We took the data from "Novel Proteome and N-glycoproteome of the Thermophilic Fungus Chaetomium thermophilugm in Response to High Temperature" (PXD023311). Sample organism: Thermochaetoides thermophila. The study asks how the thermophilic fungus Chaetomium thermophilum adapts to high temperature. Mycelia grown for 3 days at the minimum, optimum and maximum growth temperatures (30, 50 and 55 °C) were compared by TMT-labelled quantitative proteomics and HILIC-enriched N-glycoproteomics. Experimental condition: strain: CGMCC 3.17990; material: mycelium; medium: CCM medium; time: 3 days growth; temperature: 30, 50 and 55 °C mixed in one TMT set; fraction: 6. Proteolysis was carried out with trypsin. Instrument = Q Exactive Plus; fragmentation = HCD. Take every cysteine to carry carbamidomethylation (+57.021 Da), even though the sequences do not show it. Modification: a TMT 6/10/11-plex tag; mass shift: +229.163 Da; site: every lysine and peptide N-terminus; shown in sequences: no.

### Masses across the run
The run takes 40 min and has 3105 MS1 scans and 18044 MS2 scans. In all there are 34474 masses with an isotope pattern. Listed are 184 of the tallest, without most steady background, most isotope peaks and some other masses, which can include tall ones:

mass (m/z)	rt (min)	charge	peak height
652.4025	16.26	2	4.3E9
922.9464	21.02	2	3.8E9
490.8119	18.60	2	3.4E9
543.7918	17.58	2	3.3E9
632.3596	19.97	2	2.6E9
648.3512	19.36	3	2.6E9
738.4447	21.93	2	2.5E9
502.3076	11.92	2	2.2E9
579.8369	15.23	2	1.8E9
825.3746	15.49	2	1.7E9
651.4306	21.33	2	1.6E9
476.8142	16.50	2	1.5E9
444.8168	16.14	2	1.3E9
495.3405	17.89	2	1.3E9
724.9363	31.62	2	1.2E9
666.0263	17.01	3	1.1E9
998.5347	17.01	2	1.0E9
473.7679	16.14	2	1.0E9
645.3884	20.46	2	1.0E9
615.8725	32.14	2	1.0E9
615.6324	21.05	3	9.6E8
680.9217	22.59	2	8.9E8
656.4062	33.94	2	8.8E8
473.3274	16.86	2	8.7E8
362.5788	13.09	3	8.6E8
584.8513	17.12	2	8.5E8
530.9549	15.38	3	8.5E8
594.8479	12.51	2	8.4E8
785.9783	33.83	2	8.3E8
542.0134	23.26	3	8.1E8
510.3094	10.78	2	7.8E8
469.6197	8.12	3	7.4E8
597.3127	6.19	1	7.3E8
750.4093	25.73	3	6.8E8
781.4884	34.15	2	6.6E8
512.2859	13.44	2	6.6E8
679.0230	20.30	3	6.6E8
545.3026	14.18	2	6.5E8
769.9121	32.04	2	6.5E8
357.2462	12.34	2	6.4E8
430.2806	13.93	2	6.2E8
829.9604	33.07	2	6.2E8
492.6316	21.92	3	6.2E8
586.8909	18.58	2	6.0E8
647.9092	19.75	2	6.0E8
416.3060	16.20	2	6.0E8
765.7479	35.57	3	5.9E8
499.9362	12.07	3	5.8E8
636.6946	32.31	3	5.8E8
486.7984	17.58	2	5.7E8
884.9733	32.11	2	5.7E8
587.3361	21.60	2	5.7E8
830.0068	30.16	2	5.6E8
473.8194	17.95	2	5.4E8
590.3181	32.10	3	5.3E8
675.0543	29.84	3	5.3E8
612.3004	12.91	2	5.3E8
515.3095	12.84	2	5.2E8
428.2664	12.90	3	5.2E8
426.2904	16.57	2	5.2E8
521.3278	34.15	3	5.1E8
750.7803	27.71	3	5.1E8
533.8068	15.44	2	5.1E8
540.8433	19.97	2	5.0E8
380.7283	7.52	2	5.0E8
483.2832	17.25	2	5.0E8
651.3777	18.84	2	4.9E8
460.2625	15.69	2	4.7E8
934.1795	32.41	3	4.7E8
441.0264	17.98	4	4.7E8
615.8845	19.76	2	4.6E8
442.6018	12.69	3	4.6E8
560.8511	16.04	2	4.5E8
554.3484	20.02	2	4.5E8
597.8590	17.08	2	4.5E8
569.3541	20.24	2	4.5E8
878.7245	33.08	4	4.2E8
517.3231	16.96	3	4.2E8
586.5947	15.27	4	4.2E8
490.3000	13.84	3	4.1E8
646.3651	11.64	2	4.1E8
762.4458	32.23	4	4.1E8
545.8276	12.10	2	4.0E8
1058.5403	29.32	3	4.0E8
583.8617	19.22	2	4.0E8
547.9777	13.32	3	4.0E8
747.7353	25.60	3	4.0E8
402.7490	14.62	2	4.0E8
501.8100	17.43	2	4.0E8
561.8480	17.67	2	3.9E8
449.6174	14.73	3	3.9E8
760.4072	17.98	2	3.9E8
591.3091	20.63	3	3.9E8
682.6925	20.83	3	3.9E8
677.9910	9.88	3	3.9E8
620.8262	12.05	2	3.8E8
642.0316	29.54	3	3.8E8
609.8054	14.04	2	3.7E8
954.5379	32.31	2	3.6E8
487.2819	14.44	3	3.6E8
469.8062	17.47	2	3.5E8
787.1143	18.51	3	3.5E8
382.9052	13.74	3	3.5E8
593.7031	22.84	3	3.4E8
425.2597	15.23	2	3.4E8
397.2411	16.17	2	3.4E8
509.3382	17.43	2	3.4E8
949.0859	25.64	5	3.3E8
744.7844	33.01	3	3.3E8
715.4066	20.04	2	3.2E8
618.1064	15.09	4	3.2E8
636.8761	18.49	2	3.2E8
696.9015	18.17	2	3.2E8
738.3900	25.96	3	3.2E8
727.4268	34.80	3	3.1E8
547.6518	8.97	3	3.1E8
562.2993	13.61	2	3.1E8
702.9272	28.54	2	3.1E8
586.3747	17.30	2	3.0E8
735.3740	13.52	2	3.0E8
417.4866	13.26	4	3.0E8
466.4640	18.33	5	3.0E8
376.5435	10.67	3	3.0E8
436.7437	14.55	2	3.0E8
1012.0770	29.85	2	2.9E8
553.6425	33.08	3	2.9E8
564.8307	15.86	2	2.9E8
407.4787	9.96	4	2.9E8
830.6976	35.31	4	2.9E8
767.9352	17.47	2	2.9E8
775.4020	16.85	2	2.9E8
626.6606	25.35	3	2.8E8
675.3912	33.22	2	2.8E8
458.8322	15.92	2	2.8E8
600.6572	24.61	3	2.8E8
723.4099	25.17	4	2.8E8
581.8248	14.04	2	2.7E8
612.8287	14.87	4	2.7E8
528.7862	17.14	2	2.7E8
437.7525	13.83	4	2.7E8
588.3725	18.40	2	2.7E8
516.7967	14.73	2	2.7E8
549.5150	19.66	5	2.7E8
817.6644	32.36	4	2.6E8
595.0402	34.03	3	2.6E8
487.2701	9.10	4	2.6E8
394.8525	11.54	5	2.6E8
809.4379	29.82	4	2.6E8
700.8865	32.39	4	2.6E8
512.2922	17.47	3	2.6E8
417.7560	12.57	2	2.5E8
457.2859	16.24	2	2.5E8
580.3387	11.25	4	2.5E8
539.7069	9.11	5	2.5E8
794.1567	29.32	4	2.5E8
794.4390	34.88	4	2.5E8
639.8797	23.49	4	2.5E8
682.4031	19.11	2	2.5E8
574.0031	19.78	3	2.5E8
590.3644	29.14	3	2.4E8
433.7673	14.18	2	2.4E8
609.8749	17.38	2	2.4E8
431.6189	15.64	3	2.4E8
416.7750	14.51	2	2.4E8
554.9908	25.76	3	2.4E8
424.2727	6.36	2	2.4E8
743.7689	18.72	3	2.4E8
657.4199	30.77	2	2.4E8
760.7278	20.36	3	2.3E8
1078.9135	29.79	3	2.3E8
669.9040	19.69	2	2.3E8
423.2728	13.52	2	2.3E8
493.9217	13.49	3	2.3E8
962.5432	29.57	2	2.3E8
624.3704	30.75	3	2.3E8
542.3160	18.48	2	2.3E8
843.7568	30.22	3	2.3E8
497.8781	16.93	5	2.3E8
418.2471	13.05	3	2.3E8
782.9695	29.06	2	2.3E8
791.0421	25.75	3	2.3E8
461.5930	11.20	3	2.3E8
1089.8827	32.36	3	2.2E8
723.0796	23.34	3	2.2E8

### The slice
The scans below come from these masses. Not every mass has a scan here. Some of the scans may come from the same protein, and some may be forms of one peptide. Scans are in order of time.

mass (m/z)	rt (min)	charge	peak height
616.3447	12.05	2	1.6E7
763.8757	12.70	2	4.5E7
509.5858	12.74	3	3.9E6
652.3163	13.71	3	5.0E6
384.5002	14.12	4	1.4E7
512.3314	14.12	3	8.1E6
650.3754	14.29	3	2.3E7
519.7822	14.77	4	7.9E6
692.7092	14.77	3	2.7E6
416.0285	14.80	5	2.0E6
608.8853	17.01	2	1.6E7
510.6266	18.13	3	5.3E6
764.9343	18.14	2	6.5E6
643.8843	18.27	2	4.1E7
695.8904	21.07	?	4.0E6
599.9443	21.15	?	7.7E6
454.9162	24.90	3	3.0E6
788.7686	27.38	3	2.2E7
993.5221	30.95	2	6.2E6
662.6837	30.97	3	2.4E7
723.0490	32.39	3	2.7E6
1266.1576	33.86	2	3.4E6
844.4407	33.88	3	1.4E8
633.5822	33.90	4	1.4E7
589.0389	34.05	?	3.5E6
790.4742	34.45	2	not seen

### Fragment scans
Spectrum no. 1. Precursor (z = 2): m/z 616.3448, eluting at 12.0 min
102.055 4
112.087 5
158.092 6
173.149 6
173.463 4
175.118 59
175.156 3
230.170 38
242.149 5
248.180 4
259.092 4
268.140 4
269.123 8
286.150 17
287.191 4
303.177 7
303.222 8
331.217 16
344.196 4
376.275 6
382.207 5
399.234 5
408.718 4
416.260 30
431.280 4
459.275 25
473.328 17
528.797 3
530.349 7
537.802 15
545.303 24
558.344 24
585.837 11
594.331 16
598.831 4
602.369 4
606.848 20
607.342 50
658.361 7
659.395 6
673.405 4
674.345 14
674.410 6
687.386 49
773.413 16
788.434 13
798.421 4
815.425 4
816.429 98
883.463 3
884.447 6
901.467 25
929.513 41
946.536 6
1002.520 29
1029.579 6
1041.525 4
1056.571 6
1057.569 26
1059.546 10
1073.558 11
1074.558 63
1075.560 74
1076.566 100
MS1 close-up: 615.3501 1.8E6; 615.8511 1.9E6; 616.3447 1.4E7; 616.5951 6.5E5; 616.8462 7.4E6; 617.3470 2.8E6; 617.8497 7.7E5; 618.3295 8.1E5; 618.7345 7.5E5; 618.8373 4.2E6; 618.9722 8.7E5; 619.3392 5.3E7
Call: TQVEELQR - 99%
Source protein: Kinesin-like protein (CTHT_0034320, G0S663, Chaetomium thermophilum)
Matched peaks: 175.118 y1, 303.177 y2, 416.260 y3, 545.303 y4, 674.345 y5, 773.413 y6, 901.467 y7, 331.217 b1, 459.275 b2, 558.344 b3, 687.386 b4, 816.429 b5, 929.513 b6, 1057.569 b7, 158.092 y1-17, 286.150 y2-17, 399.234 y3-17, 883.463 y7-18, 884.447 y7-17, 798.421 b5-18, 303.222 a1, 431.280 a2, 530.349 a3, 659.395 a4, 788.434 a5, 1029.579 a7, 607.342 parent-18(2+), 242.149 internal LQ, 259.092 internal EE, 102.055 E immonium, 112.087 R-17 immonium, 230.170 intact tag

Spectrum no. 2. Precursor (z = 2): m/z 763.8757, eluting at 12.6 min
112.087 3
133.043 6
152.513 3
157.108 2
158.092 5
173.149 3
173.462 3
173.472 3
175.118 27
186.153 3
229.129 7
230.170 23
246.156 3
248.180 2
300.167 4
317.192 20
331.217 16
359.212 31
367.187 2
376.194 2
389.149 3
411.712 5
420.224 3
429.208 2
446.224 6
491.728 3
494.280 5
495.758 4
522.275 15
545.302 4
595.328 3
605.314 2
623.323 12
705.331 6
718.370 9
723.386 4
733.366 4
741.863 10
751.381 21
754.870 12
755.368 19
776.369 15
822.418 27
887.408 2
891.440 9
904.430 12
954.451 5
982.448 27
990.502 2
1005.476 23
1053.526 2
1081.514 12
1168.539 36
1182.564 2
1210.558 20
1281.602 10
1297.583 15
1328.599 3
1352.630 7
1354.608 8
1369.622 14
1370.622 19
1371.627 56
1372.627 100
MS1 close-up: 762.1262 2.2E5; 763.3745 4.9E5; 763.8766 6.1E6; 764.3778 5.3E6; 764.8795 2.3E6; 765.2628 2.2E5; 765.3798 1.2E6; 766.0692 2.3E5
Call: EYTQACVEAAR - 99%
Source protein: Orotidine 5'-phosphate decarboxylase (CTHT_0006880, G0RYJ1, Chaetomium thermophilum)
Matched peaks: 175.118 y1, 246.156 y2, 317.192 y3, 545.302 y5, 705.331 y6, 776.369 y7, 904.430 y8, 1005.476 y9, 1168.539 y10, 359.212 b1, 522.275 b2, 623.323 b3, 751.381 b4, 822.418 b5, 982.448 b6, 1081.514 b7, 1210.558 b8, 1281.602 b9, 1352.630 b10, 157.108 y1-18, 158.092 y1-17, 229.129 y2-17, 300.167 y3-17, 429.208 y4-17, 887.408 y8-17, 605.314 b3-18, 733.366 b4-18, 331.217 a1, 494.280 a2, 595.328 a3, 723.386 a4, 954.451 a6, 1053.526 a7, 1182.564 a8, 754.870 parent-18(2+), 755.368 parent-17(2+), 389.149 internal CVE, 112.087 R-17 immonium, 133.043 C(cam) immonium, 230.170 intact tag

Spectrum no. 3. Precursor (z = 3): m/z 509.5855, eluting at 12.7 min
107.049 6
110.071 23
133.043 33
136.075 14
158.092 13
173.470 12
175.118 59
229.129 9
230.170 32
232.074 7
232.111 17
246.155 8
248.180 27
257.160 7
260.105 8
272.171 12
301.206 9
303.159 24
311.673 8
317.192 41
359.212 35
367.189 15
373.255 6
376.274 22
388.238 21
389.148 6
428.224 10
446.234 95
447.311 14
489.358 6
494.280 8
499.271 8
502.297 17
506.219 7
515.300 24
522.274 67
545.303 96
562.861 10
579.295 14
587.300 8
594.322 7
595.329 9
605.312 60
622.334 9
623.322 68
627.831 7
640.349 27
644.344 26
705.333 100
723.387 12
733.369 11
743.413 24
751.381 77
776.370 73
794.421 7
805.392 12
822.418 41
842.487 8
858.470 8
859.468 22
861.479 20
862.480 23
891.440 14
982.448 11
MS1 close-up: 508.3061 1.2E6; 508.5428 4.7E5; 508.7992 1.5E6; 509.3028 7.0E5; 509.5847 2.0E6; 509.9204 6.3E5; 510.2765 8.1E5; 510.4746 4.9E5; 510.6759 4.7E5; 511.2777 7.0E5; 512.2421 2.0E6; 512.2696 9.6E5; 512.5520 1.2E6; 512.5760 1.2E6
The same neutral mass as scan 2, in a different charge state and at about the same time. Shared peaks include that scan's b5, b6, y1, y2, y3, y5, y6 and y7.
Call: EYTQACVEAAR - 99%
Source protein: Orotidine 5'-phosphate decarboxylase (CTHT_0006880, G0RYJ1, Chaetomium thermophilum)
Matched peaks: 175.118 y1, 246.155 y2, 317.192 y3, 446.234 y4, 545.303 y5, 705.333 y6, 776.370 y7, 359.212 b1, 522.274 b2, 623.322 b3, 751.381 b4, 822.418 b5, 982.448 b6, 158.092 y1-17, 229.129 y2-17, 428.224 y4-18, 605.312 b3-18, 733.369 b4-18, 805.392 b5-17, 494.280 a2, 595.329 a3, 723.387 a4, 794.421 a5, 232.074 internal AC, 232.111 internal CV-28, 260.105 internal CV, 389.148 internal CVE, 133.043 C(cam) immonium, 136.075 Y immonium, 230.170 intact tag

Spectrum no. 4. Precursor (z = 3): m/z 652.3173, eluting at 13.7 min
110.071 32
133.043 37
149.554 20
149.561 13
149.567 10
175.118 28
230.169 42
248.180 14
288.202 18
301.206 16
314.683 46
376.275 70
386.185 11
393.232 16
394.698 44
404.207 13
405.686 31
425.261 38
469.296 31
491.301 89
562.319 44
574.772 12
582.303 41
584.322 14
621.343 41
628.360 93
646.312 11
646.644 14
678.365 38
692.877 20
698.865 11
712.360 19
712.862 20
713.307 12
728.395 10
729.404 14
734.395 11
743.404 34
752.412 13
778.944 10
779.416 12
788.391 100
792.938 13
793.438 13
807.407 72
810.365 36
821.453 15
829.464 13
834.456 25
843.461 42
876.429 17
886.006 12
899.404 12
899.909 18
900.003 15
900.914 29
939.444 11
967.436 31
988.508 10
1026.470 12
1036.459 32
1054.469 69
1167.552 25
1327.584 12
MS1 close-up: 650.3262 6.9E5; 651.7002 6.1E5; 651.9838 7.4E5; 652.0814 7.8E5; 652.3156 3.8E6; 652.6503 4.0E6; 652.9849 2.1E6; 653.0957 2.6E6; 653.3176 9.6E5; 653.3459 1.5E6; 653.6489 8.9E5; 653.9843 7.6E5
Call: YVEGECSICHDK - 99%
Source protein: methionine--tRNA ligase (CTHT_0026690, G0S6M0, Chaetomium thermophilum)
Matched peaks: 376.275 y1, 491.301 y2, 628.360 y3, 314.683 y3(2+), 788.391 y4, 394.698 y4(2+), 988.508 y6, 574.772 y7(2+), 393.232 b1, 621.343 b3, 678.365 b4, 807.407 b5, 967.436 b6, 1054.469 b7, 1167.552 b8, 1327.584 b9, 386.185 y4-17(2+), 1036.459 b7-18, 779.416 a5, 939.444 a6, 1026.470 a7, 646.312 parent-18(3+), 646.644 parent-17(3+), 110.071 H immonium, 133.043 C(cam) immonium, 230.169 intact tag

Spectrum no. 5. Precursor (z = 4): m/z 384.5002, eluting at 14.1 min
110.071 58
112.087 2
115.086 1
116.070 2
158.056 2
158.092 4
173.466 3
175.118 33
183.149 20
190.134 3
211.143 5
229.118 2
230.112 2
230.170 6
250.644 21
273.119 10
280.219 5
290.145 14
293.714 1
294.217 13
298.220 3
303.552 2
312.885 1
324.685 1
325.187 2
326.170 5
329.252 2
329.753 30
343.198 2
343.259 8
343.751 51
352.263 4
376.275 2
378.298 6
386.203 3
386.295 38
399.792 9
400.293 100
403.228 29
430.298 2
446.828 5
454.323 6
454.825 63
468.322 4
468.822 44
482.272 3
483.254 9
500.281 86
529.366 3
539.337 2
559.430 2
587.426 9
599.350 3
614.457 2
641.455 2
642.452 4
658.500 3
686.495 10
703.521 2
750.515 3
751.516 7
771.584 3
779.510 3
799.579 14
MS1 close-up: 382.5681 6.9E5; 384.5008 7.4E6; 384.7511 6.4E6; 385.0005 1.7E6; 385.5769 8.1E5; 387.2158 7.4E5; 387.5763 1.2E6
Call: KVLHVPIDR - 99%
Source protein: Mitochondrial protein import protein mas5-like protein (CTHT_0067190, G0SGQ5, Chaetomium thermophilum)
Matched peaks: 175.118 y1, 290.145 y2, 403.228 y3, 500.281 y4, 250.644 y4(2+), 599.350 y5, 587.426 b1, 294.217 b1(2+), 686.495 b2, 343.751 b2(2+), 799.579 b3, 400.293 b3(2+), 468.822 b4(2+), 312.885 b4(3+), 158.092 y1-17, 273.119 y2-17, 386.203 y3-17, 482.272 y4-18, 483.254 y4-17, 559.430 a1, 658.500 a2, 771.584 a3, 183.149 internal PI-28, 211.143 internal PI, 229.118 internal ID, 326.170 internal PID, 110.071 H immonium, 112.087 R-17 immonium, 230.170 intact tag

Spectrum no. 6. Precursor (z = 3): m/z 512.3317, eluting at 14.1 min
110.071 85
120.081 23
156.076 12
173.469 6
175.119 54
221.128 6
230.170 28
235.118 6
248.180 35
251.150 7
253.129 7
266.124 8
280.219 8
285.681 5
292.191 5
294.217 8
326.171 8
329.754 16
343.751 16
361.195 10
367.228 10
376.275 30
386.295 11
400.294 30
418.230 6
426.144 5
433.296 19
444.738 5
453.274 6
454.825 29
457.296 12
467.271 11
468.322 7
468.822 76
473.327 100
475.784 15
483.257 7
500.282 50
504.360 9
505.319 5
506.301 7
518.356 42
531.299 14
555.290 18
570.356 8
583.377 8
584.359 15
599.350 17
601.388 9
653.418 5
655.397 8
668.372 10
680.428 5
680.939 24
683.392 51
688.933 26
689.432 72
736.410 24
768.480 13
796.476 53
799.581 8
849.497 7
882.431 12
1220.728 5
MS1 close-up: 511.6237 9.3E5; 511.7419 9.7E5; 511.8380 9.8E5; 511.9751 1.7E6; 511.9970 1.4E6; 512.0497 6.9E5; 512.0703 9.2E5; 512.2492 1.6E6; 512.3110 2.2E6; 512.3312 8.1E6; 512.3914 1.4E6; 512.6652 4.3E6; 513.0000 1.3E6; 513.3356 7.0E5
Same neutral mass as scan 5, in a different charge state and at about the same time. The peaks in common include scan 5's b1(2+), b2(2+), b3, b3(2+), b4(2+), y1, y4 and y5.
Call: KVLHVPIDR - 99%
Source protein: Mitochondrial protein import protein mas5-like protein (CTHT_0067190, G0SGQ5, Chaetomium thermophilum)
Matched peaks: 175.119 y1, 500.282 y4, 599.350 y5, 736.410 y6, 849.497 y7, 294.217 b1(2+), 343.751 b2(2+), 799.581 b3, 400.294 b3(2+), 468.822 b4(2+), 518.356 b5(2+), 680.939 b8(2+), 483.257 y4-17, 326.171 internal PID, 110.071 H immonium, 230.170 intact tag
Looks chimeric with: GLGPELHQPK (3+), giving 376.275 y1, 457.296 b3, 473.327 y2, 601.388 y3, 683.392 b5, 796.476 b6

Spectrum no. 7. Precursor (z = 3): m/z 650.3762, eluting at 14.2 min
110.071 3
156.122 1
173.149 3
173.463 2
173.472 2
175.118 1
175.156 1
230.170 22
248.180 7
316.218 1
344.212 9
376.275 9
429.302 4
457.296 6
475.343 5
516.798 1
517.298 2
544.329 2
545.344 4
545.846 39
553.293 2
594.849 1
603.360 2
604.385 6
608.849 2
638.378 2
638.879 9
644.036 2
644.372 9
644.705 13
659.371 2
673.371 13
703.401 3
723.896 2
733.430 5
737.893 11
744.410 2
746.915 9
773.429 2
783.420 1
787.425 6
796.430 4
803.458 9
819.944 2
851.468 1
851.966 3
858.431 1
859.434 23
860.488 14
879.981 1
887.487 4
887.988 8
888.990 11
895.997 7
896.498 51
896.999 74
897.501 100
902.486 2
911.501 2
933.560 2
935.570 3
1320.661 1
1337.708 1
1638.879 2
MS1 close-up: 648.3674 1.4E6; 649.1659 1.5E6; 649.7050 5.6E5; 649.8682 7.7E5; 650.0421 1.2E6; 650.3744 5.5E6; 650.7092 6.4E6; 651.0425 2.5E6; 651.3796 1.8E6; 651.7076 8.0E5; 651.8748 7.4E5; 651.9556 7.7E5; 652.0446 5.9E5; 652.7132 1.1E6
Call: NLSEADKEEVK - 99%
Source protein: Kinesin-like protein (CTHT_0034320, G0S663, Chaetomium thermophilum)
Matched peaks: 376.275 y1, 475.343 y2, 604.385 y3, 733.430 y4, 545.846 y5(2+), 603.360 y6(2+), 638.879 y7(2+), 703.401 y8(2+), 746.915 y9(2+), 803.458 y10(2+), 344.212 b1, 457.296 b2, 544.329 b3, 673.371 b4, 744.410 b5, 859.434 b6, 608.849 b7(2+), 737.893 b9(2+), 787.425 b10(2+), 594.849 y6-17(2+), 316.218 a1, 429.302 a2, 644.372 parent-18(3+), 644.705 parent-17(3+), 230.170 intact tag

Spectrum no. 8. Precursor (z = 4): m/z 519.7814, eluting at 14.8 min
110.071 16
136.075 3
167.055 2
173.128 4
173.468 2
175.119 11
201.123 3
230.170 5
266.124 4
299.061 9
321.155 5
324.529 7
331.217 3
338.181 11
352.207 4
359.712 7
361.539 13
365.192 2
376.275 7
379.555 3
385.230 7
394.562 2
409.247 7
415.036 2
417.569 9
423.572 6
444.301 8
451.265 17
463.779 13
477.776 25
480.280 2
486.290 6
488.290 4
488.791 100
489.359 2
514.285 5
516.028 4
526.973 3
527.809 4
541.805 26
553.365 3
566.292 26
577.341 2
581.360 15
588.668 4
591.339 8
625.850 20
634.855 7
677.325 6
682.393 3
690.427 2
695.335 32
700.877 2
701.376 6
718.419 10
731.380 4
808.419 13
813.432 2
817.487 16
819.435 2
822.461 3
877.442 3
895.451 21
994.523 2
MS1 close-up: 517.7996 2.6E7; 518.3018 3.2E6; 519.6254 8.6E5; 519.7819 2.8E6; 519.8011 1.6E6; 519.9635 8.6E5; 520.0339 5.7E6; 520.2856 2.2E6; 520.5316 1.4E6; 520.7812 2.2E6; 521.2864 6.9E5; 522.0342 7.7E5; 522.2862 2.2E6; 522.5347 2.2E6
Call: TIHHVHQVSLEDIYR - 90%
Source protein: Mitochondrial protein import protein mas5-like protein (CTHT_0067190, G0SGQ5, Chaetomium thermophilum)
Matched peaks: 175.119 y1, 338.181 y2, 451.265 y3, 566.292 y4, 695.335 y5, 808.419 y6, 895.451 y7, 994.523 y8, 331.217 b1, 444.301 b2, 581.360 b3, 718.419 b4, 359.712 b4(2+), 817.487 b5, 409.247 b5(2+), 477.776 b6(2+), 541.805 b7(2+), 361.539 b7(3+), 591.339 b8(2+), 394.562 b8(3+), 634.855 b9(2+), 423.572 b9(3+), 813.432 b12(2+), 321.155 y2-17, 677.325 y5-18, 877.442 y7-18, 625.850 b9-18(2+), 682.393 b10-18(2+), 553.365 a3, 690.427 a4, 173.128 internal SL-28, 201.123 internal SL, 266.124 internal HQ, 365.192 internal VHQ, 110.071 H immonium, 136.075 Y immonium, 230.170 intact tag

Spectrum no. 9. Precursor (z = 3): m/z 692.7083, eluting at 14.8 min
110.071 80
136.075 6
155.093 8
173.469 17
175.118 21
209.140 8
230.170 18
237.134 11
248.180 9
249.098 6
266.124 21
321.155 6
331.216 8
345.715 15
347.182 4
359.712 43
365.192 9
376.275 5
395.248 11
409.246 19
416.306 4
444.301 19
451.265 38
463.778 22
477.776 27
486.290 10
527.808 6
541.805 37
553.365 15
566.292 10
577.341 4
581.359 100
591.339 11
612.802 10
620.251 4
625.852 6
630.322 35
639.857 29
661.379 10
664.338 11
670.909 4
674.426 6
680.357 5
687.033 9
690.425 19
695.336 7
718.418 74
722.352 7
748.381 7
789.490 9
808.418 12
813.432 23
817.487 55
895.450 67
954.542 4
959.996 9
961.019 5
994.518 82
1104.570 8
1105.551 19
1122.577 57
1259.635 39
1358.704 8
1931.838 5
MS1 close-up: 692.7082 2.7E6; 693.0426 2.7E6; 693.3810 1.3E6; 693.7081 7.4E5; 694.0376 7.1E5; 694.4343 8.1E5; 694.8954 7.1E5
Same neutral mass as scan 8, in a different charge state and at about the same time. Recurring here: that scan's b12(2+), y1, y3, y4, y5, y6, y7 and y8.
Call: TIHHVHQVSLEDIYR - 99%
Source protein: Mitochondrial protein import protein mas5-like protein (CTHT_0067190, G0SGQ5, Chaetomium thermophilum)
Matched peaks: 175.118 y1, 451.265 y3, 566.292 y4, 695.336 y5, 808.418 y6, 895.450 y7, 994.518 y8, 1122.577 y9, 1259.635 y10, 630.322 y10(2+), 1358.704 y11, 748.381 y12(2+), 331.216 b1, 444.301 b2, 581.359 b3, 718.418 b4, 359.712 b4(2+), 817.487 b5, 409.246 b5(2+), 954.542 b6, 477.776 b6(2+), 541.805 b7(2+), 591.339 b8(2+), 813.432 b12(2+), 321.155 y2-17, 1104.570 y9-18, 1105.551 y9-17, 625.852 b9-18(2+), 416.306 a2, 553.365 a3, 690.425 a4, 789.490 a5, 687.033 parent-17(3+), 209.140 internal HV-28, 237.134 internal HV, 266.124 internal HQ, 365.192 internal VHQ, 110.071 H immonium, 136.075 Y immonium, 230.170 intact tag

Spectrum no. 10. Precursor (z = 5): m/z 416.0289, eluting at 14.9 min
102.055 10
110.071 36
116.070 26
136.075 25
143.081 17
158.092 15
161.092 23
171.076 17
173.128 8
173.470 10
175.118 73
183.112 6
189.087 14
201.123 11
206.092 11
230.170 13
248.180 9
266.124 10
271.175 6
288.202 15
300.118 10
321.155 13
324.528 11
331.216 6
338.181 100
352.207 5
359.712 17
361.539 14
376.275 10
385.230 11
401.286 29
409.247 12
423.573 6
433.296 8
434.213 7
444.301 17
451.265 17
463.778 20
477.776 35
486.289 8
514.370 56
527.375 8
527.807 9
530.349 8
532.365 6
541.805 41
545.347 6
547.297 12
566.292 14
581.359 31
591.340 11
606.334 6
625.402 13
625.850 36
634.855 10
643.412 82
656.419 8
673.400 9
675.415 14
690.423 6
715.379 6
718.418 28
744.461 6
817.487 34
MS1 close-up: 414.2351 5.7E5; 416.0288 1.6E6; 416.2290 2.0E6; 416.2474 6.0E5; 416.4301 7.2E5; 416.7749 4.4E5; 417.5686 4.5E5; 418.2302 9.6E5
Same neutral mass as scan 9, in a different charge state and at about the same time. Shared peaks include scan 9's b5, b5(2+), b6(2+), b7(2+), b8(2+), y1, y3 and y4.
Call: TIHHVHQVSLEDIYR - 99%
Source protein: Mitochondrial protein import protein mas5-like protein (CTHT_0067190, G0SGQ5, Chaetomium thermophilum)
Matched peaks: 175.118 y1, 338.181 y2, 451.265 y3, 566.292 y4, 331.216 b1, 444.301 b2, 581.359 b3, 718.418 b4, 359.712 b4(2+), 817.487 b5, 409.247 b5(2+), 477.776 b6(2+), 541.805 b7(2+), 361.539 b7(3+), 591.340 b8(2+), 634.855 b9(2+), 423.573 b9(3+), 158.092 y1-17, 321.155 y2-17, 625.850 b9-18(2+), 690.423 a4, 173.128 internal SL-28, 183.112 internal SL-18, 201.123 internal SL, 266.124 internal HQ, 102.055 E immonium, 110.071 H immonium, 136.075 Y immonium, 230.170 intact tag

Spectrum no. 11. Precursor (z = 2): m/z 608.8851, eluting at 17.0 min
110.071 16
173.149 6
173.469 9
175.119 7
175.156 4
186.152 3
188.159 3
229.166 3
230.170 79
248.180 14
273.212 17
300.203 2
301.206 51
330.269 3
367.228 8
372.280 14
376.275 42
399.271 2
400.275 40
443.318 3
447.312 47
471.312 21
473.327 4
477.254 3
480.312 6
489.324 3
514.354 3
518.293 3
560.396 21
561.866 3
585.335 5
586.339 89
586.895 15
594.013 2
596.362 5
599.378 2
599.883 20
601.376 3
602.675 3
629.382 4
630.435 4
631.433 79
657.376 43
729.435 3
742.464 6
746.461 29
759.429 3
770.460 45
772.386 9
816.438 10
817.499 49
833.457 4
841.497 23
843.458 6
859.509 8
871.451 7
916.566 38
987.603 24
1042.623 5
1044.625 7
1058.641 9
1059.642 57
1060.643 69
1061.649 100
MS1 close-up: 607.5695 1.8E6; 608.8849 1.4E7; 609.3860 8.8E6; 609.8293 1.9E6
Call: AVADAIAK - 99%
Source protein: Kinesin-like protein (CTHT_0034320, G0S663, Chaetomium thermophilum)
Matched peaks: 376.275 y1, 447.312 y2, 560.396 y3, 631.433 y4, 746.461 y5, 817.499 y6, 916.566 y7, 301.206 b1, 400.275 b2, 471.312 b3, 586.339 b4, 657.376 b5, 770.460 b6, 841.497 b7, 729.435 y5-17, 273.212 a1, 372.280 a2, 443.318 a3, 629.382 a5, 742.464 a6, 599.883 parent-18(2+), 230.170 intact tag

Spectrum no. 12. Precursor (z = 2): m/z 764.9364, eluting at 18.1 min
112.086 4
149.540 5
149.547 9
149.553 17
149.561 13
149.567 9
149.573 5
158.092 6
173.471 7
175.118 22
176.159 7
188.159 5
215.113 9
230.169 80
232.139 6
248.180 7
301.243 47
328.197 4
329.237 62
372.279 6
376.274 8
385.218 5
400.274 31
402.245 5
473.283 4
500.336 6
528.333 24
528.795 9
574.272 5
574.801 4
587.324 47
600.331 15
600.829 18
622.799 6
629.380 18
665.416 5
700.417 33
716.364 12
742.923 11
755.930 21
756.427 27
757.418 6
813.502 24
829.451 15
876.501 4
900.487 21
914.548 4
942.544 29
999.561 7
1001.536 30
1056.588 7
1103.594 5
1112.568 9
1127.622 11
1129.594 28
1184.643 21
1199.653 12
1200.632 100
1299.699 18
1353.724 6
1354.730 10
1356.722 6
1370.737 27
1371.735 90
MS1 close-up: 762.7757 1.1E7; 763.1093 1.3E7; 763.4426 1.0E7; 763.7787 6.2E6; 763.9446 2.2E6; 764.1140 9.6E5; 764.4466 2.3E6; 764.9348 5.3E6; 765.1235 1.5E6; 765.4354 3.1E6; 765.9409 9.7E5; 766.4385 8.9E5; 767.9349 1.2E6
Call: VAQTALEGGAGIGR - 99%
Source protein: Alpha N-terminal protein methyltransferase 1 (CTHT_0027750, G0S781, Chaetomium thermophilum)
Matched peaks: 175.118 y1, 232.139 y2, 402.245 y4, 473.283 y5, 587.324 y7, 716.364 y8, 829.451 y9, 900.487 y10, 1001.536 y11, 1129.594 y12, 1200.632 y13, 329.237 b1, 400.274 b2, 528.333 b3, 629.380 b4, 700.417 b5, 813.502 b6, 942.544 b7, 999.561 b8, 1056.588 b9, 1127.622 b10, 1184.643 b11, 158.092 y1-17, 215.113 y2-17, 328.197 y3-17, 385.218 y4-17, 1112.568 y12-17, 301.243 a1, 372.279 a2, 500.336 a3, 914.548 a7, 755.930 parent-18(2+), 756.427 parent-17(2+), 112.086 R-17 immonium, 230.169 intact tag

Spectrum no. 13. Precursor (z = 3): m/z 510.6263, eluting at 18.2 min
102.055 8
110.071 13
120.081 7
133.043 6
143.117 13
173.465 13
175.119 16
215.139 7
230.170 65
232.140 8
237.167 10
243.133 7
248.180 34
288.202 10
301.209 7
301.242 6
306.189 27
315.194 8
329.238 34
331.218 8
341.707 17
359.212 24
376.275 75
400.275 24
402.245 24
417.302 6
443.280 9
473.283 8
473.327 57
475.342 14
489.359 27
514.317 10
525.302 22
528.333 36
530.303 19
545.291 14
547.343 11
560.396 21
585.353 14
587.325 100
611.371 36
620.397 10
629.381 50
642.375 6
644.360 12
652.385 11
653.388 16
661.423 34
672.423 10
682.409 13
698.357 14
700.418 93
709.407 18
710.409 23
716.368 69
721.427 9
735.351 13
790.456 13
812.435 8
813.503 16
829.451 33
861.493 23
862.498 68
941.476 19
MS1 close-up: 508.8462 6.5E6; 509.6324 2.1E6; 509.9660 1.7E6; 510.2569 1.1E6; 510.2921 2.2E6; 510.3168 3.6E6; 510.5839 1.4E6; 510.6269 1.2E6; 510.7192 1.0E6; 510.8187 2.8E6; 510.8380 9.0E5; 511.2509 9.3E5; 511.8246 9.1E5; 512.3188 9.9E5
Call: VAQTALEGGAGIGR as its M+1 isotope - 99%
Source protein: Alpha N-terminal protein methyltransferase 1 (CTHT_0027750, G0S781, Chaetomium thermophilum)
Matched peaks: 175.119 y1, 232.140 y2, 402.245 y4, 473.283 y5, 530.303 y6, 587.325 y7, 716.368 y8, 829.451 y9, 329.238 b1, 400.275 b2, 528.333 b3, 629.381 b4, 700.418 b5, 813.503 b6, 698.357 y8-18, 611.371 b4-18, 682.409 b5-18, 301.242 a1, 672.423 a5, 215.139 internal LE-28, 243.133 internal LE, 102.055 E immonium, 230.170 intact tag

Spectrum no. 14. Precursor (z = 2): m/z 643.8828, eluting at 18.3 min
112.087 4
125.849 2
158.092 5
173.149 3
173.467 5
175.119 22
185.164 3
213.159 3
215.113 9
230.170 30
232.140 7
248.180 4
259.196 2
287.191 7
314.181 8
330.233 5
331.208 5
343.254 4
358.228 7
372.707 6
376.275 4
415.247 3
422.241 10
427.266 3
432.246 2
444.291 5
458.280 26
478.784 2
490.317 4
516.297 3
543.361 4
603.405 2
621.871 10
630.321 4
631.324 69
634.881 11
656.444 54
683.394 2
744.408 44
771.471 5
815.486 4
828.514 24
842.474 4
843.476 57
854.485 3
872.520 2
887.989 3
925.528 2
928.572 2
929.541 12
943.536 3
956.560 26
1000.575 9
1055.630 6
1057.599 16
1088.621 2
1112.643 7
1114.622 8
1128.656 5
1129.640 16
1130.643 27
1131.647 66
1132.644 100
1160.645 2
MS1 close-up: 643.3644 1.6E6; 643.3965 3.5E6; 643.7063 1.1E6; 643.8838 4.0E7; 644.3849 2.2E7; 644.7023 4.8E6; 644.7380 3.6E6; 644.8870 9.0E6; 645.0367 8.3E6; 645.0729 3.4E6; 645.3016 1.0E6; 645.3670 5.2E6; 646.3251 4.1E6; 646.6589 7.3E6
Call: GAGTDIVIVGR - 99%
Source protein: Orotidine 5'-phosphate decarboxylase (CTHT_0006880, G0RYJ1, Chaetomium thermophilum)
Matched peaks: 175.119 y1, 232.140 y2, 331.208 y3, 444.291 y4, 543.361 y5, 656.444 y6, 771.471 y7, 872.520 y8, 929.541 y9, 1000.575 y10, 287.191 b1, 358.228 b2, 415.247 b3, 516.297 b4, 631.324 b5, 744.408 b6, 843.476 b7, 956.560 b8, 1055.630 b9, 1112.643 b10, 158.092 y1-17, 215.113 y2-17, 314.181 y3-17, 427.266 y4-17, 259.196 a1, 330.233 a2, 815.486 a7, 634.881 parent-18(2+), 185.164 internal IV-28, 213.159 internal IV, 112.087 R-17 immonium, 230.170 intact tag
Looks chimeric with: LDPQLNK (2+), giving 376.275 y1, 458.280 b2, 490.317 y2, 603.405 y3, 683.394 b4, 828.514 y5, 943.536 y6

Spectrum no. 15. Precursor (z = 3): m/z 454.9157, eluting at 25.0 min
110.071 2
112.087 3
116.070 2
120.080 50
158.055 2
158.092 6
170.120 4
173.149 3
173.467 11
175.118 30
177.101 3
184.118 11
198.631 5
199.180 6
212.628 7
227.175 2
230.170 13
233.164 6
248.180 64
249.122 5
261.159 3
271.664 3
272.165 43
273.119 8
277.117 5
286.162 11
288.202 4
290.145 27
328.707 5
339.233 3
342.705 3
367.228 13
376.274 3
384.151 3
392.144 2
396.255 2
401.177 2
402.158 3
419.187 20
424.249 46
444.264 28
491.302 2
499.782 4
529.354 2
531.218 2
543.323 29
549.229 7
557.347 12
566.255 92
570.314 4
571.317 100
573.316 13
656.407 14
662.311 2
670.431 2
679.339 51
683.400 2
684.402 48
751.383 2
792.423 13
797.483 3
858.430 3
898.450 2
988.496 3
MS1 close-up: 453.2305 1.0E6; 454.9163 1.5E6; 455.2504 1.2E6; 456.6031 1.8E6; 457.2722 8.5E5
Call: HGFLIFEDR - 99%
Source protein: Orotidine 5'-phosphate decarboxylase (CTHT_0006880, G0RYJ1, Chaetomium thermophilum)
Matched peaks: 175.118 y1, 290.145 y2, 419.187 y3, 566.255 y4, 679.339 y5, 792.423 y6, 367.228 b1, 184.118 b1(2+), 424.249 b2, 212.628 b2(2+), 571.317 b3, 286.162 b3(2+), 684.402 b4, 342.705 b4(2+), 797.483 b5, 158.092 y1-17, 273.119 y2-17, 401.177 y3-18, 402.158 y3-17, 549.229 y4-17, 662.311 y5-17, 339.233 a1, 396.255 a2, 543.323 a3, 656.407 a4, 199.180 internal LI-28, 227.175 internal LI, 233.164 internal FL-28, 249.122 internal FE-28, 261.159 internal FL, 277.117 internal FE, 392.144 internal FED, 110.071 H immonium, 112.087 R-17 immonium, 120.080 F immonium, 230.170 intact tag

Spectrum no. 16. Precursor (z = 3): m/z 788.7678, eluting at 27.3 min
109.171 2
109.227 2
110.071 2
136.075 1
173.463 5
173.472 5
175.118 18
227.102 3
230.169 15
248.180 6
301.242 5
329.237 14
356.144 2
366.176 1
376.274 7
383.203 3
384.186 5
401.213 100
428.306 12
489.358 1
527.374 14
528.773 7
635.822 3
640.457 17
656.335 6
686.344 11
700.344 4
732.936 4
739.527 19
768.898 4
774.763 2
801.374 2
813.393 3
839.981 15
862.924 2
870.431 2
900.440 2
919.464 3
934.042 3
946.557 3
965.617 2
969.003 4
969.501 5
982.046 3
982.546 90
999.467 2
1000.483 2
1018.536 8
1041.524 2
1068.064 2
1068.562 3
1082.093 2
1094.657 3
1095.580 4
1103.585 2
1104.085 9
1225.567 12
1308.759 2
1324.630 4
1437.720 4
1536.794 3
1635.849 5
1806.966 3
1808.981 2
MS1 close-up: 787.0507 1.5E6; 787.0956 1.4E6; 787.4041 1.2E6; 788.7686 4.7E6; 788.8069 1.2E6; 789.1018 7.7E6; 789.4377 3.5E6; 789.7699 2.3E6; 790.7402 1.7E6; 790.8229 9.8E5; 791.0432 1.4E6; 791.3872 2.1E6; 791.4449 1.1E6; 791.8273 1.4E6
Call: VVVIVPEEVDRVDLGDPER - 99%
Source protein: Pyridoxamine 5'-phosphate oxidase Alr4036 family FMN-binding domain-containing protein (CTHT_0030110, G0S3P3, Chaetomium thermophilum)
Matched peaks: 175.118 y1, 401.213 y3, 686.344 y6, 801.374 y7, 900.440 y8, 528.773 y9(2+), 635.822 y11(2+), 700.344 y12(2+), 813.393 y14(2+), 862.924 y15(2+), 919.464 y16(2+), 969.003 y17(2+), 1018.536 y18(2+), 329.237 b1, 428.306 b2, 527.374 b3, 640.457 b4, 739.527 b5, 965.617 b7, 1094.657 b8, 1308.759 b10, 732.936 b11(2+), 839.981 b13(2+), 982.546 b16(2+), 383.203 y3-18, 384.186 y3-17, 301.242 a1, 227.102 internal PE, 356.144 internal PEE, 230.169 intact tag, 969.501 y17(2+)+i

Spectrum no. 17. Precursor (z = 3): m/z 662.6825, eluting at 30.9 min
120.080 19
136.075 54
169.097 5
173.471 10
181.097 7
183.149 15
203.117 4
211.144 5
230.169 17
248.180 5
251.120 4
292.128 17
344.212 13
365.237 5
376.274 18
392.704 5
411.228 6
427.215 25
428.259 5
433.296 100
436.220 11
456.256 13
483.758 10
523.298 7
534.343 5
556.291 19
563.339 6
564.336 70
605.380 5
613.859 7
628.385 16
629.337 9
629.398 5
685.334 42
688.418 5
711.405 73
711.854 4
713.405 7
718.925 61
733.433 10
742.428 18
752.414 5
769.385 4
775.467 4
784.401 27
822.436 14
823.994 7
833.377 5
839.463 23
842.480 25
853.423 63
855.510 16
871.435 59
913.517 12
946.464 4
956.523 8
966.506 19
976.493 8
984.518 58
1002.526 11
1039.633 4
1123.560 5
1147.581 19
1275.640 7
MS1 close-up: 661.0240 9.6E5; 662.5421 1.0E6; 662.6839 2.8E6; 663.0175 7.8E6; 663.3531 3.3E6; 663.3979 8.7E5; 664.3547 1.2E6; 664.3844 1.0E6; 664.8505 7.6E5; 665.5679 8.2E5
Call: NPDEVSLYQFMGK - 99%
Source protein: methionine--tRNA ligase (CTHT_0026690, G0S6M0, Chaetomium thermophilum)
Matched peaks: 376.274 y1, 433.296 y2, 564.336 y3, 711.405 y4, 839.463 y5, 1002.526 y6, 344.212 b1, 556.291 b3, 685.334 b4, 784.401 b5, 871.435 b6, 984.518 b7, 1147.581 b8, 1275.640 b9, 822.436 y5-17, 853.423 b6-18, 966.506 b7-18, 956.523 a7, 292.128 internal YQ, 120.080 F immonium, 136.075 Y immonium, 230.169 intact tag

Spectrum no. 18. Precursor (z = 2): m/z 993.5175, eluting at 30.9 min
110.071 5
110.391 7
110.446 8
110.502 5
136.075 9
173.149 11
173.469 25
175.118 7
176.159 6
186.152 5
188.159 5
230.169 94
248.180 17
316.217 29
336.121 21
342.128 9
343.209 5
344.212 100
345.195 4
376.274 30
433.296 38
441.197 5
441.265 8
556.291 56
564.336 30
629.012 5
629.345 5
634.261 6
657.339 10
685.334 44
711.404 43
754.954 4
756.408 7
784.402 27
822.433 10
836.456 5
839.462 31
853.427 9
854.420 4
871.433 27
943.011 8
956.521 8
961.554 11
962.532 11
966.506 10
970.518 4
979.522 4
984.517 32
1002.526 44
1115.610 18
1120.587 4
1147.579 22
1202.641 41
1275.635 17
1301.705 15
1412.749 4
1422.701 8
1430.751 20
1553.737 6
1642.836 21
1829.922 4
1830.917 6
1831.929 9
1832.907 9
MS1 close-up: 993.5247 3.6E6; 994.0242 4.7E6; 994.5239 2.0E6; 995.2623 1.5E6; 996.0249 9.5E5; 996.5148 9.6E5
The same neutral mass as scan 17, in a different charge state and at about the same time. Shared peaks include scan 17's b8, b9, y1, y2, y3, y4, y5 and y6.
Call: NPDEVSLYQFMGK - 99%
Source protein: methionine--tRNA ligase (CTHT_0026690, G0S6M0, Chaetomium thermophilum)
Matched peaks: 376.274 y1, 433.296 y2, 564.336 y3, 711.404 y4, 839.462 y5, 1002.526 y6, 1115.610 y7, 1202.641 y8, 1301.705 y9, 1430.751 y10, 1642.836 y12, 344.212 b1, 441.265 b2, 556.291 b3, 685.334 b4, 784.402 b5, 871.433 b6, 984.517 b7, 1147.579 b8, 1275.635 b9, 1422.701 b10, 1553.737 b11, 822.433 y5-17, 1412.749 y10-18, 853.427 b6-18, 966.506 b7-18, 316.217 a1, 657.339 a4, 756.408 a5, 956.521 a7, 342.128 internal PDE, 441.197 internal PDEV, 136.075 Y immonium, 230.169 intact tag

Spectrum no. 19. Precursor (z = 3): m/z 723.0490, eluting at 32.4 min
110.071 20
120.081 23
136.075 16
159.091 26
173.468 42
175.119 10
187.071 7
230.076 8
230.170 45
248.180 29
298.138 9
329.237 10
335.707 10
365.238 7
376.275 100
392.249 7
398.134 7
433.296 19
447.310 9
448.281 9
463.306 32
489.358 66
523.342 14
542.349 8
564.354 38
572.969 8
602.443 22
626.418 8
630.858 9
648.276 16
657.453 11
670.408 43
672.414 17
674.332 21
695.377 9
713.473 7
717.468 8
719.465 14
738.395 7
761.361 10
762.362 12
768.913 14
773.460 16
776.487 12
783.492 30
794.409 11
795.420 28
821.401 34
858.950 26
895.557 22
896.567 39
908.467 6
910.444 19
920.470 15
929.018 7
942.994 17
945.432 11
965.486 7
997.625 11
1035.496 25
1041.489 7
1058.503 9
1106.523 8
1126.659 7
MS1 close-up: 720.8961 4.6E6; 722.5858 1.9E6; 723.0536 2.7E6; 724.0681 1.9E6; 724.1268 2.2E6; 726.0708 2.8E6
Call: WEEFVDANNNDLLK as its M+2 isotope - 98%
Source protein: methionine--tRNA ligase (CTHT_0026690, G0S6M0, Chaetomium thermophilum)
Matched peaks: 376.275 y1, 489.358 y2, 602.443 y3, 717.468 y4, 674.332 b3, 821.401 b4, 920.470 b5, 1035.496 b6, 1106.523 b7, 120.081 F immonium, 159.091 W immonium, 230.170 intact tag

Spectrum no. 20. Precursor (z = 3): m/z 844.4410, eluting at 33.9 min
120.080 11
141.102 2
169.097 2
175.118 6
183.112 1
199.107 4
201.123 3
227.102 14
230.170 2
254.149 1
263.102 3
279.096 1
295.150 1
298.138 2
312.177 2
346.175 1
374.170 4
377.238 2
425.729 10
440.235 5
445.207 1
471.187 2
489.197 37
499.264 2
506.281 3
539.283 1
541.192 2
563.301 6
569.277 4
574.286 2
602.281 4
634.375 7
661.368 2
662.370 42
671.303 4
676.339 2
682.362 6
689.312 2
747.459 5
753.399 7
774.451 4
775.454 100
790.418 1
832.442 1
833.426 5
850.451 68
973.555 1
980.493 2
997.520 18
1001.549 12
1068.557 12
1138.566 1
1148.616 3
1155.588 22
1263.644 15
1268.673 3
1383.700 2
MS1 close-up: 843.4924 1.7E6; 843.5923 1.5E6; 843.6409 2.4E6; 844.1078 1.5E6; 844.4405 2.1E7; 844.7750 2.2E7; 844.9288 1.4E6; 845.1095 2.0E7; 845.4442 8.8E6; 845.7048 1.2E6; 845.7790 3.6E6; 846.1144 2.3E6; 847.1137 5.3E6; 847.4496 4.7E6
Call: FEGVIPEFDISAFPALEQHR - 99%
Source protein: methionine--tRNA ligase (CTHT_0026690, G0S6M0, Chaetomium thermophilum)
Matched peaks: 175.118 y1, 312.177 y2, 440.235 y3, 569.277 y4, 682.362 y5, 753.399 y6, 850.451 y7, 425.729 y7(2+), 997.520 y8, 499.264 y8(2+), 1068.557 y9, 1155.588 y10, 1268.673 y11, 1383.700 y12, 377.238 b1, 506.281 b2, 563.301 b3, 662.370 b4, 775.454 b5, 1001.549 b7, 1148.616 b8, 1263.644 b9, 295.150 y2-17, 832.442 y7-18, 833.426 y7-17, 980.493 y8-17, 1138.566 y10-17, 634.375 a4, 747.459 a5, 973.555 a7, 141.102 internal PA-28, 169.097 internal PA, 183.112 internal IS-18, 199.107 internal PE-28, 201.123 internal IS, 227.102 internal PE, 263.102 internal FD, 374.170 internal PEF, 489.197 internal PEFD, 539.283 internal PALEQ, 602.281 internal PEFDI, 676.339 internal PALEQH, 689.312 internal PEFDIS, 120.080 F immonium, 230.170 intact tag

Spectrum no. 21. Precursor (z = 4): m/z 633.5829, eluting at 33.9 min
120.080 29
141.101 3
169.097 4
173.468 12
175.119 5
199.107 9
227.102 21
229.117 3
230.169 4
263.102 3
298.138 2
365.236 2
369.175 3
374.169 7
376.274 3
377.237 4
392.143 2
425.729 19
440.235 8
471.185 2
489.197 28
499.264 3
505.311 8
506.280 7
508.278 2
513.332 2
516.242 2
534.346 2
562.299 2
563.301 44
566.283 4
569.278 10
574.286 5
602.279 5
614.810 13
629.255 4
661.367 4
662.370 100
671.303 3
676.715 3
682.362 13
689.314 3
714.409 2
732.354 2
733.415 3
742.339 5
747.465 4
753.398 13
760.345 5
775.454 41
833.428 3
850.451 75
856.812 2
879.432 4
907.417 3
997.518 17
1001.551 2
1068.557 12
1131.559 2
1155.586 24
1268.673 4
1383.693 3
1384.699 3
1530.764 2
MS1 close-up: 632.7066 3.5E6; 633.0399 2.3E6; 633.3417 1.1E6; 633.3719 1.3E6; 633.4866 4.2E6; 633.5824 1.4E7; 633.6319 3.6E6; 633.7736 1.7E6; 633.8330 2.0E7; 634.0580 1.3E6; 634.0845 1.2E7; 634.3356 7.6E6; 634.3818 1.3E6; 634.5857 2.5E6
The same neutral mass as scan 20, in a different charge state and at about the same time. Recurring here: that scan's y7, y7(2+), y8, y8(2+), y9, y10, y11 and y12.
Call: FEGVIPEFDISAFPALEQHR - 99%
Source protein: methionine--tRNA ligase (CTHT_0026690, G0S6M0, Chaetomium thermophilum)
Matched peaks: 175.119 y1, 440.235 y3, 569.278 y4, 682.362 y5, 753.398 y6, 850.451 y7, 425.729 y7(2+), 997.518 y8, 499.264 y8(2+), 1068.557 y9, 1155.586 y10, 1268.673 y11, 1383.693 y12, 1530.764 y13, 377.237 b1, 506.280 b2, 563.301 b3, 662.370 b4, 775.454 b5, 1001.551 b7, 833.428 y7-17, 141.101 internal PA-28, 169.097 internal PA, 199.107 internal PE-28, 227.102 internal PE, 229.117 internal DI, 263.102 internal FD, 374.169 internal PEF, 392.143 internal EFD, 489.197 internal PEFD, 602.279 internal PEFDI, 689.314 internal PEFDIS, 120.080 F immonium, 230.169 intact tag, 1384.699 y12+i

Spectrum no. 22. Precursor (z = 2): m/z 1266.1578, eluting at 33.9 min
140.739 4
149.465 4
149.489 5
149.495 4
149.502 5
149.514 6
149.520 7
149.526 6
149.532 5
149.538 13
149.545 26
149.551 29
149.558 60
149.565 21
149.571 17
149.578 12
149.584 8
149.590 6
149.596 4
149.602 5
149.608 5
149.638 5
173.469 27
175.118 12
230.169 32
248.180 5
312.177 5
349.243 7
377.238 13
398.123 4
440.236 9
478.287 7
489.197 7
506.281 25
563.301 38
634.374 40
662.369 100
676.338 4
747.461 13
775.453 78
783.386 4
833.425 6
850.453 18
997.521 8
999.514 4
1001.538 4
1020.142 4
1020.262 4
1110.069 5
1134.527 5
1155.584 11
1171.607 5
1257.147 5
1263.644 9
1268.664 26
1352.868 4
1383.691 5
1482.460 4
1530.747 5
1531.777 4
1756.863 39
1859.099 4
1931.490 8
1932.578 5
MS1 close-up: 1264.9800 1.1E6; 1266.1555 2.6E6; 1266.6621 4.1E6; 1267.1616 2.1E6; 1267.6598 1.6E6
Same neutral mass as scan 20, at another charge and at about the same time. Recurring here: that scan's y1, y2, y3, y7, y8, y10, y11 and y12.
Call: FEGVIPEFDISAFPALEQHR - 99%
Source protein: methionine--tRNA ligase (CTHT_0026690, G0S6M0, Chaetomium thermophilum)
Matched peaks: 175.118 y1, 312.177 y2, 440.236 y3, 850.453 y7, 997.521 y8, 1155.584 y10, 1268.664 y11, 1383.691 y12, 1756.863 y15, 377.238 b1, 506.281 b2, 563.301 b3, 662.369 b4, 775.453 b5, 1001.538 b7, 1263.644 b9, 833.425 y7-17, 349.243 a1, 478.287 a2, 634.374 a4, 747.461 a5, 1257.147 parent-18(2+), 489.197 internal PEFD, 676.338 internal PALEQH, 230.169 intact tag

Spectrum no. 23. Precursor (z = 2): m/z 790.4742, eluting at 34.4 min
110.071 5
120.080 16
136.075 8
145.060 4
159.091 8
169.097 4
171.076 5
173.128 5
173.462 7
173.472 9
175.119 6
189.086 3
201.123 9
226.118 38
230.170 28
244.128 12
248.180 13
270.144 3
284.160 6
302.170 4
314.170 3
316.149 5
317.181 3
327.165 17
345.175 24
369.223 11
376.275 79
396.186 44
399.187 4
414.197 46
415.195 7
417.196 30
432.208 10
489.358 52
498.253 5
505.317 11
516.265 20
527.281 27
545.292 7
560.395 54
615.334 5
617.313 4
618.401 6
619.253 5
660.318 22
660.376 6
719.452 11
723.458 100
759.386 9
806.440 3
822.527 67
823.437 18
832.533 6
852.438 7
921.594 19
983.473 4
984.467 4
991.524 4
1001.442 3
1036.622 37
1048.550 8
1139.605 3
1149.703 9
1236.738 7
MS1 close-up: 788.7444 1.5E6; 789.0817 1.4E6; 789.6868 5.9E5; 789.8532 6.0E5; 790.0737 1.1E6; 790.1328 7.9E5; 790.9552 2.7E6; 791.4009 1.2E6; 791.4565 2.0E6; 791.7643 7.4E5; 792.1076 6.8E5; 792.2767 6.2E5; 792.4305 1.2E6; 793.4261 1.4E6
Call: none found
Some peaks fit a peptide that may have been co-isolated: TDITYPAGFMDVITIEK (3+), giving 376.275 y1, 505.317 y2, 618.401 y3, 660.376 b4, 719.452 y4, 823.437 b5, 832.533 y5, 991.524 b7, 1048.550 b8

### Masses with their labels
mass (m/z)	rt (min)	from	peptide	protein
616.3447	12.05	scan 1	TQVEELQR	Kinesin-like protein (G0S663)
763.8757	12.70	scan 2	EYTQACVEAAR	Orotidine 5'-phosphate decarboxylase (G0RYJ1)
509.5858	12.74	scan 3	EYTQACVEAAR	Orotidine 5'-phosphate decarboxylase (G0RYJ1)
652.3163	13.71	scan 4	YVEGECSICHDK	methionine--tRNA ligase (G0S6M0)
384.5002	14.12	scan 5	KVLHVPIDR	Mitochondrial protein import protein mas5-like protein (G0SGQ5)
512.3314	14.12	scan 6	KVLHVPIDR	Mitochondrial protein import protein mas5-like protein (G0SGQ5)
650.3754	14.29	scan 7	NLSEADKEEVK	Kinesin-like protein (G0S663)
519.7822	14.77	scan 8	TIHHVHQVSLEDIYR	Mitochondrial protein import protein mas5-like protein (G0SGQ5)
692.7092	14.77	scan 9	TIHHVHQVSLEDIYR	Mitochondrial protein import protein mas5-like protein (G0SGQ5)
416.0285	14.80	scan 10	TIHHVHQVSLEDIYR	Mitochondrial protein import protein mas5-like protein (G0SGQ5)
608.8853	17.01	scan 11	AVADAIAK	Kinesin-like protein (G0S663)
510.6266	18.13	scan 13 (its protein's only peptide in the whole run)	VAQTALEGGAGIGR as its M+1 isotope	Alpha N-terminal protein methyltransferase 1 (G0S781) (rests on one peptide)
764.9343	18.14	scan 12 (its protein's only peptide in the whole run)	VAQTALEGGAGIGR	Alpha N-terminal protein methyltransferase 1 (G0S781) (rests on one peptide)
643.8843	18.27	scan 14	GAGTDIVIVGR	Orotidine 5'-phosphate decarboxylase (G0RYJ1)
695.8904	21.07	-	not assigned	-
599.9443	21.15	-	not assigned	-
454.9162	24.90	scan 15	HGFLIFEDR	Orotidine 5'-phosphate decarboxylase (G0RYJ1)
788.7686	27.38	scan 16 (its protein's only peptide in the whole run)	VVVIVPEEVDRVDLGDPER	Pyridoxamine 5'-phosphate oxidase Alr4036 family FMN-binding domain-containing protein (G0S3P3) (rests on one peptide)
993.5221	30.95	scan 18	NPDEVSLYQFMGK	methionine--tRNA ligase (G0S6M0)
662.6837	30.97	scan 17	NPDEVSLYQFMGK	methionine--tRNA ligase (G0S6M0)
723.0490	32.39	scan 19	WEEFVDANNNDLLK as its M+2 isotope	methionine--tRNA ligase (G0S6M0)
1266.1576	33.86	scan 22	FEGVIPEFDISAFPALEQHR	methionine--tRNA ligase (G0S6M0)
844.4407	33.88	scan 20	FEGVIPEFDISAFPALEQHR	methionine--tRNA ligase (G0S6M0)
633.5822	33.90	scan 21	FEGVIPEFDISAFPALEQHR	methionine--tRNA ligase (G0S6M0)
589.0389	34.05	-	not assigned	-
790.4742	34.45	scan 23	not assigned	-

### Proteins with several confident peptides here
- Scans 1, 7 and 11: 3 peptides of Kinesin-like protein (CTHT_0034320, G0S663, Chaetomium thermophilum). These scans cover residues 583-590, 664-674 and 711-718 of its 939 residues.
- Scans 2, 3, 14 and 15: 3 peptides of Orotidine 5'-phosphate decarboxylase (CTHT_0006880, G0RYJ1, Chaetomium thermophilum). These scans cover residues 94-102, 258-268 and 328-338 of its 369 residues.
- Scans 4, 17, 18, 19, 20, 21 and 22: 4 peptides of methionine--tRNA ligase (CTHT_0026690, G0S6M0, Chaetomium thermophilum). These scans cover residues 151-162, 321-333, 411-424 and 441-460 of its 676 residues.
- Scans 5, 6, 8, 9 and 10: 2 peptides of Mitochondrial protein import protein mas5-like protein (CTHT_0067190, G0SGQ5, Chaetomium thermophilum). These scans cover residues 123-137 and 222-230 of its 415 residues.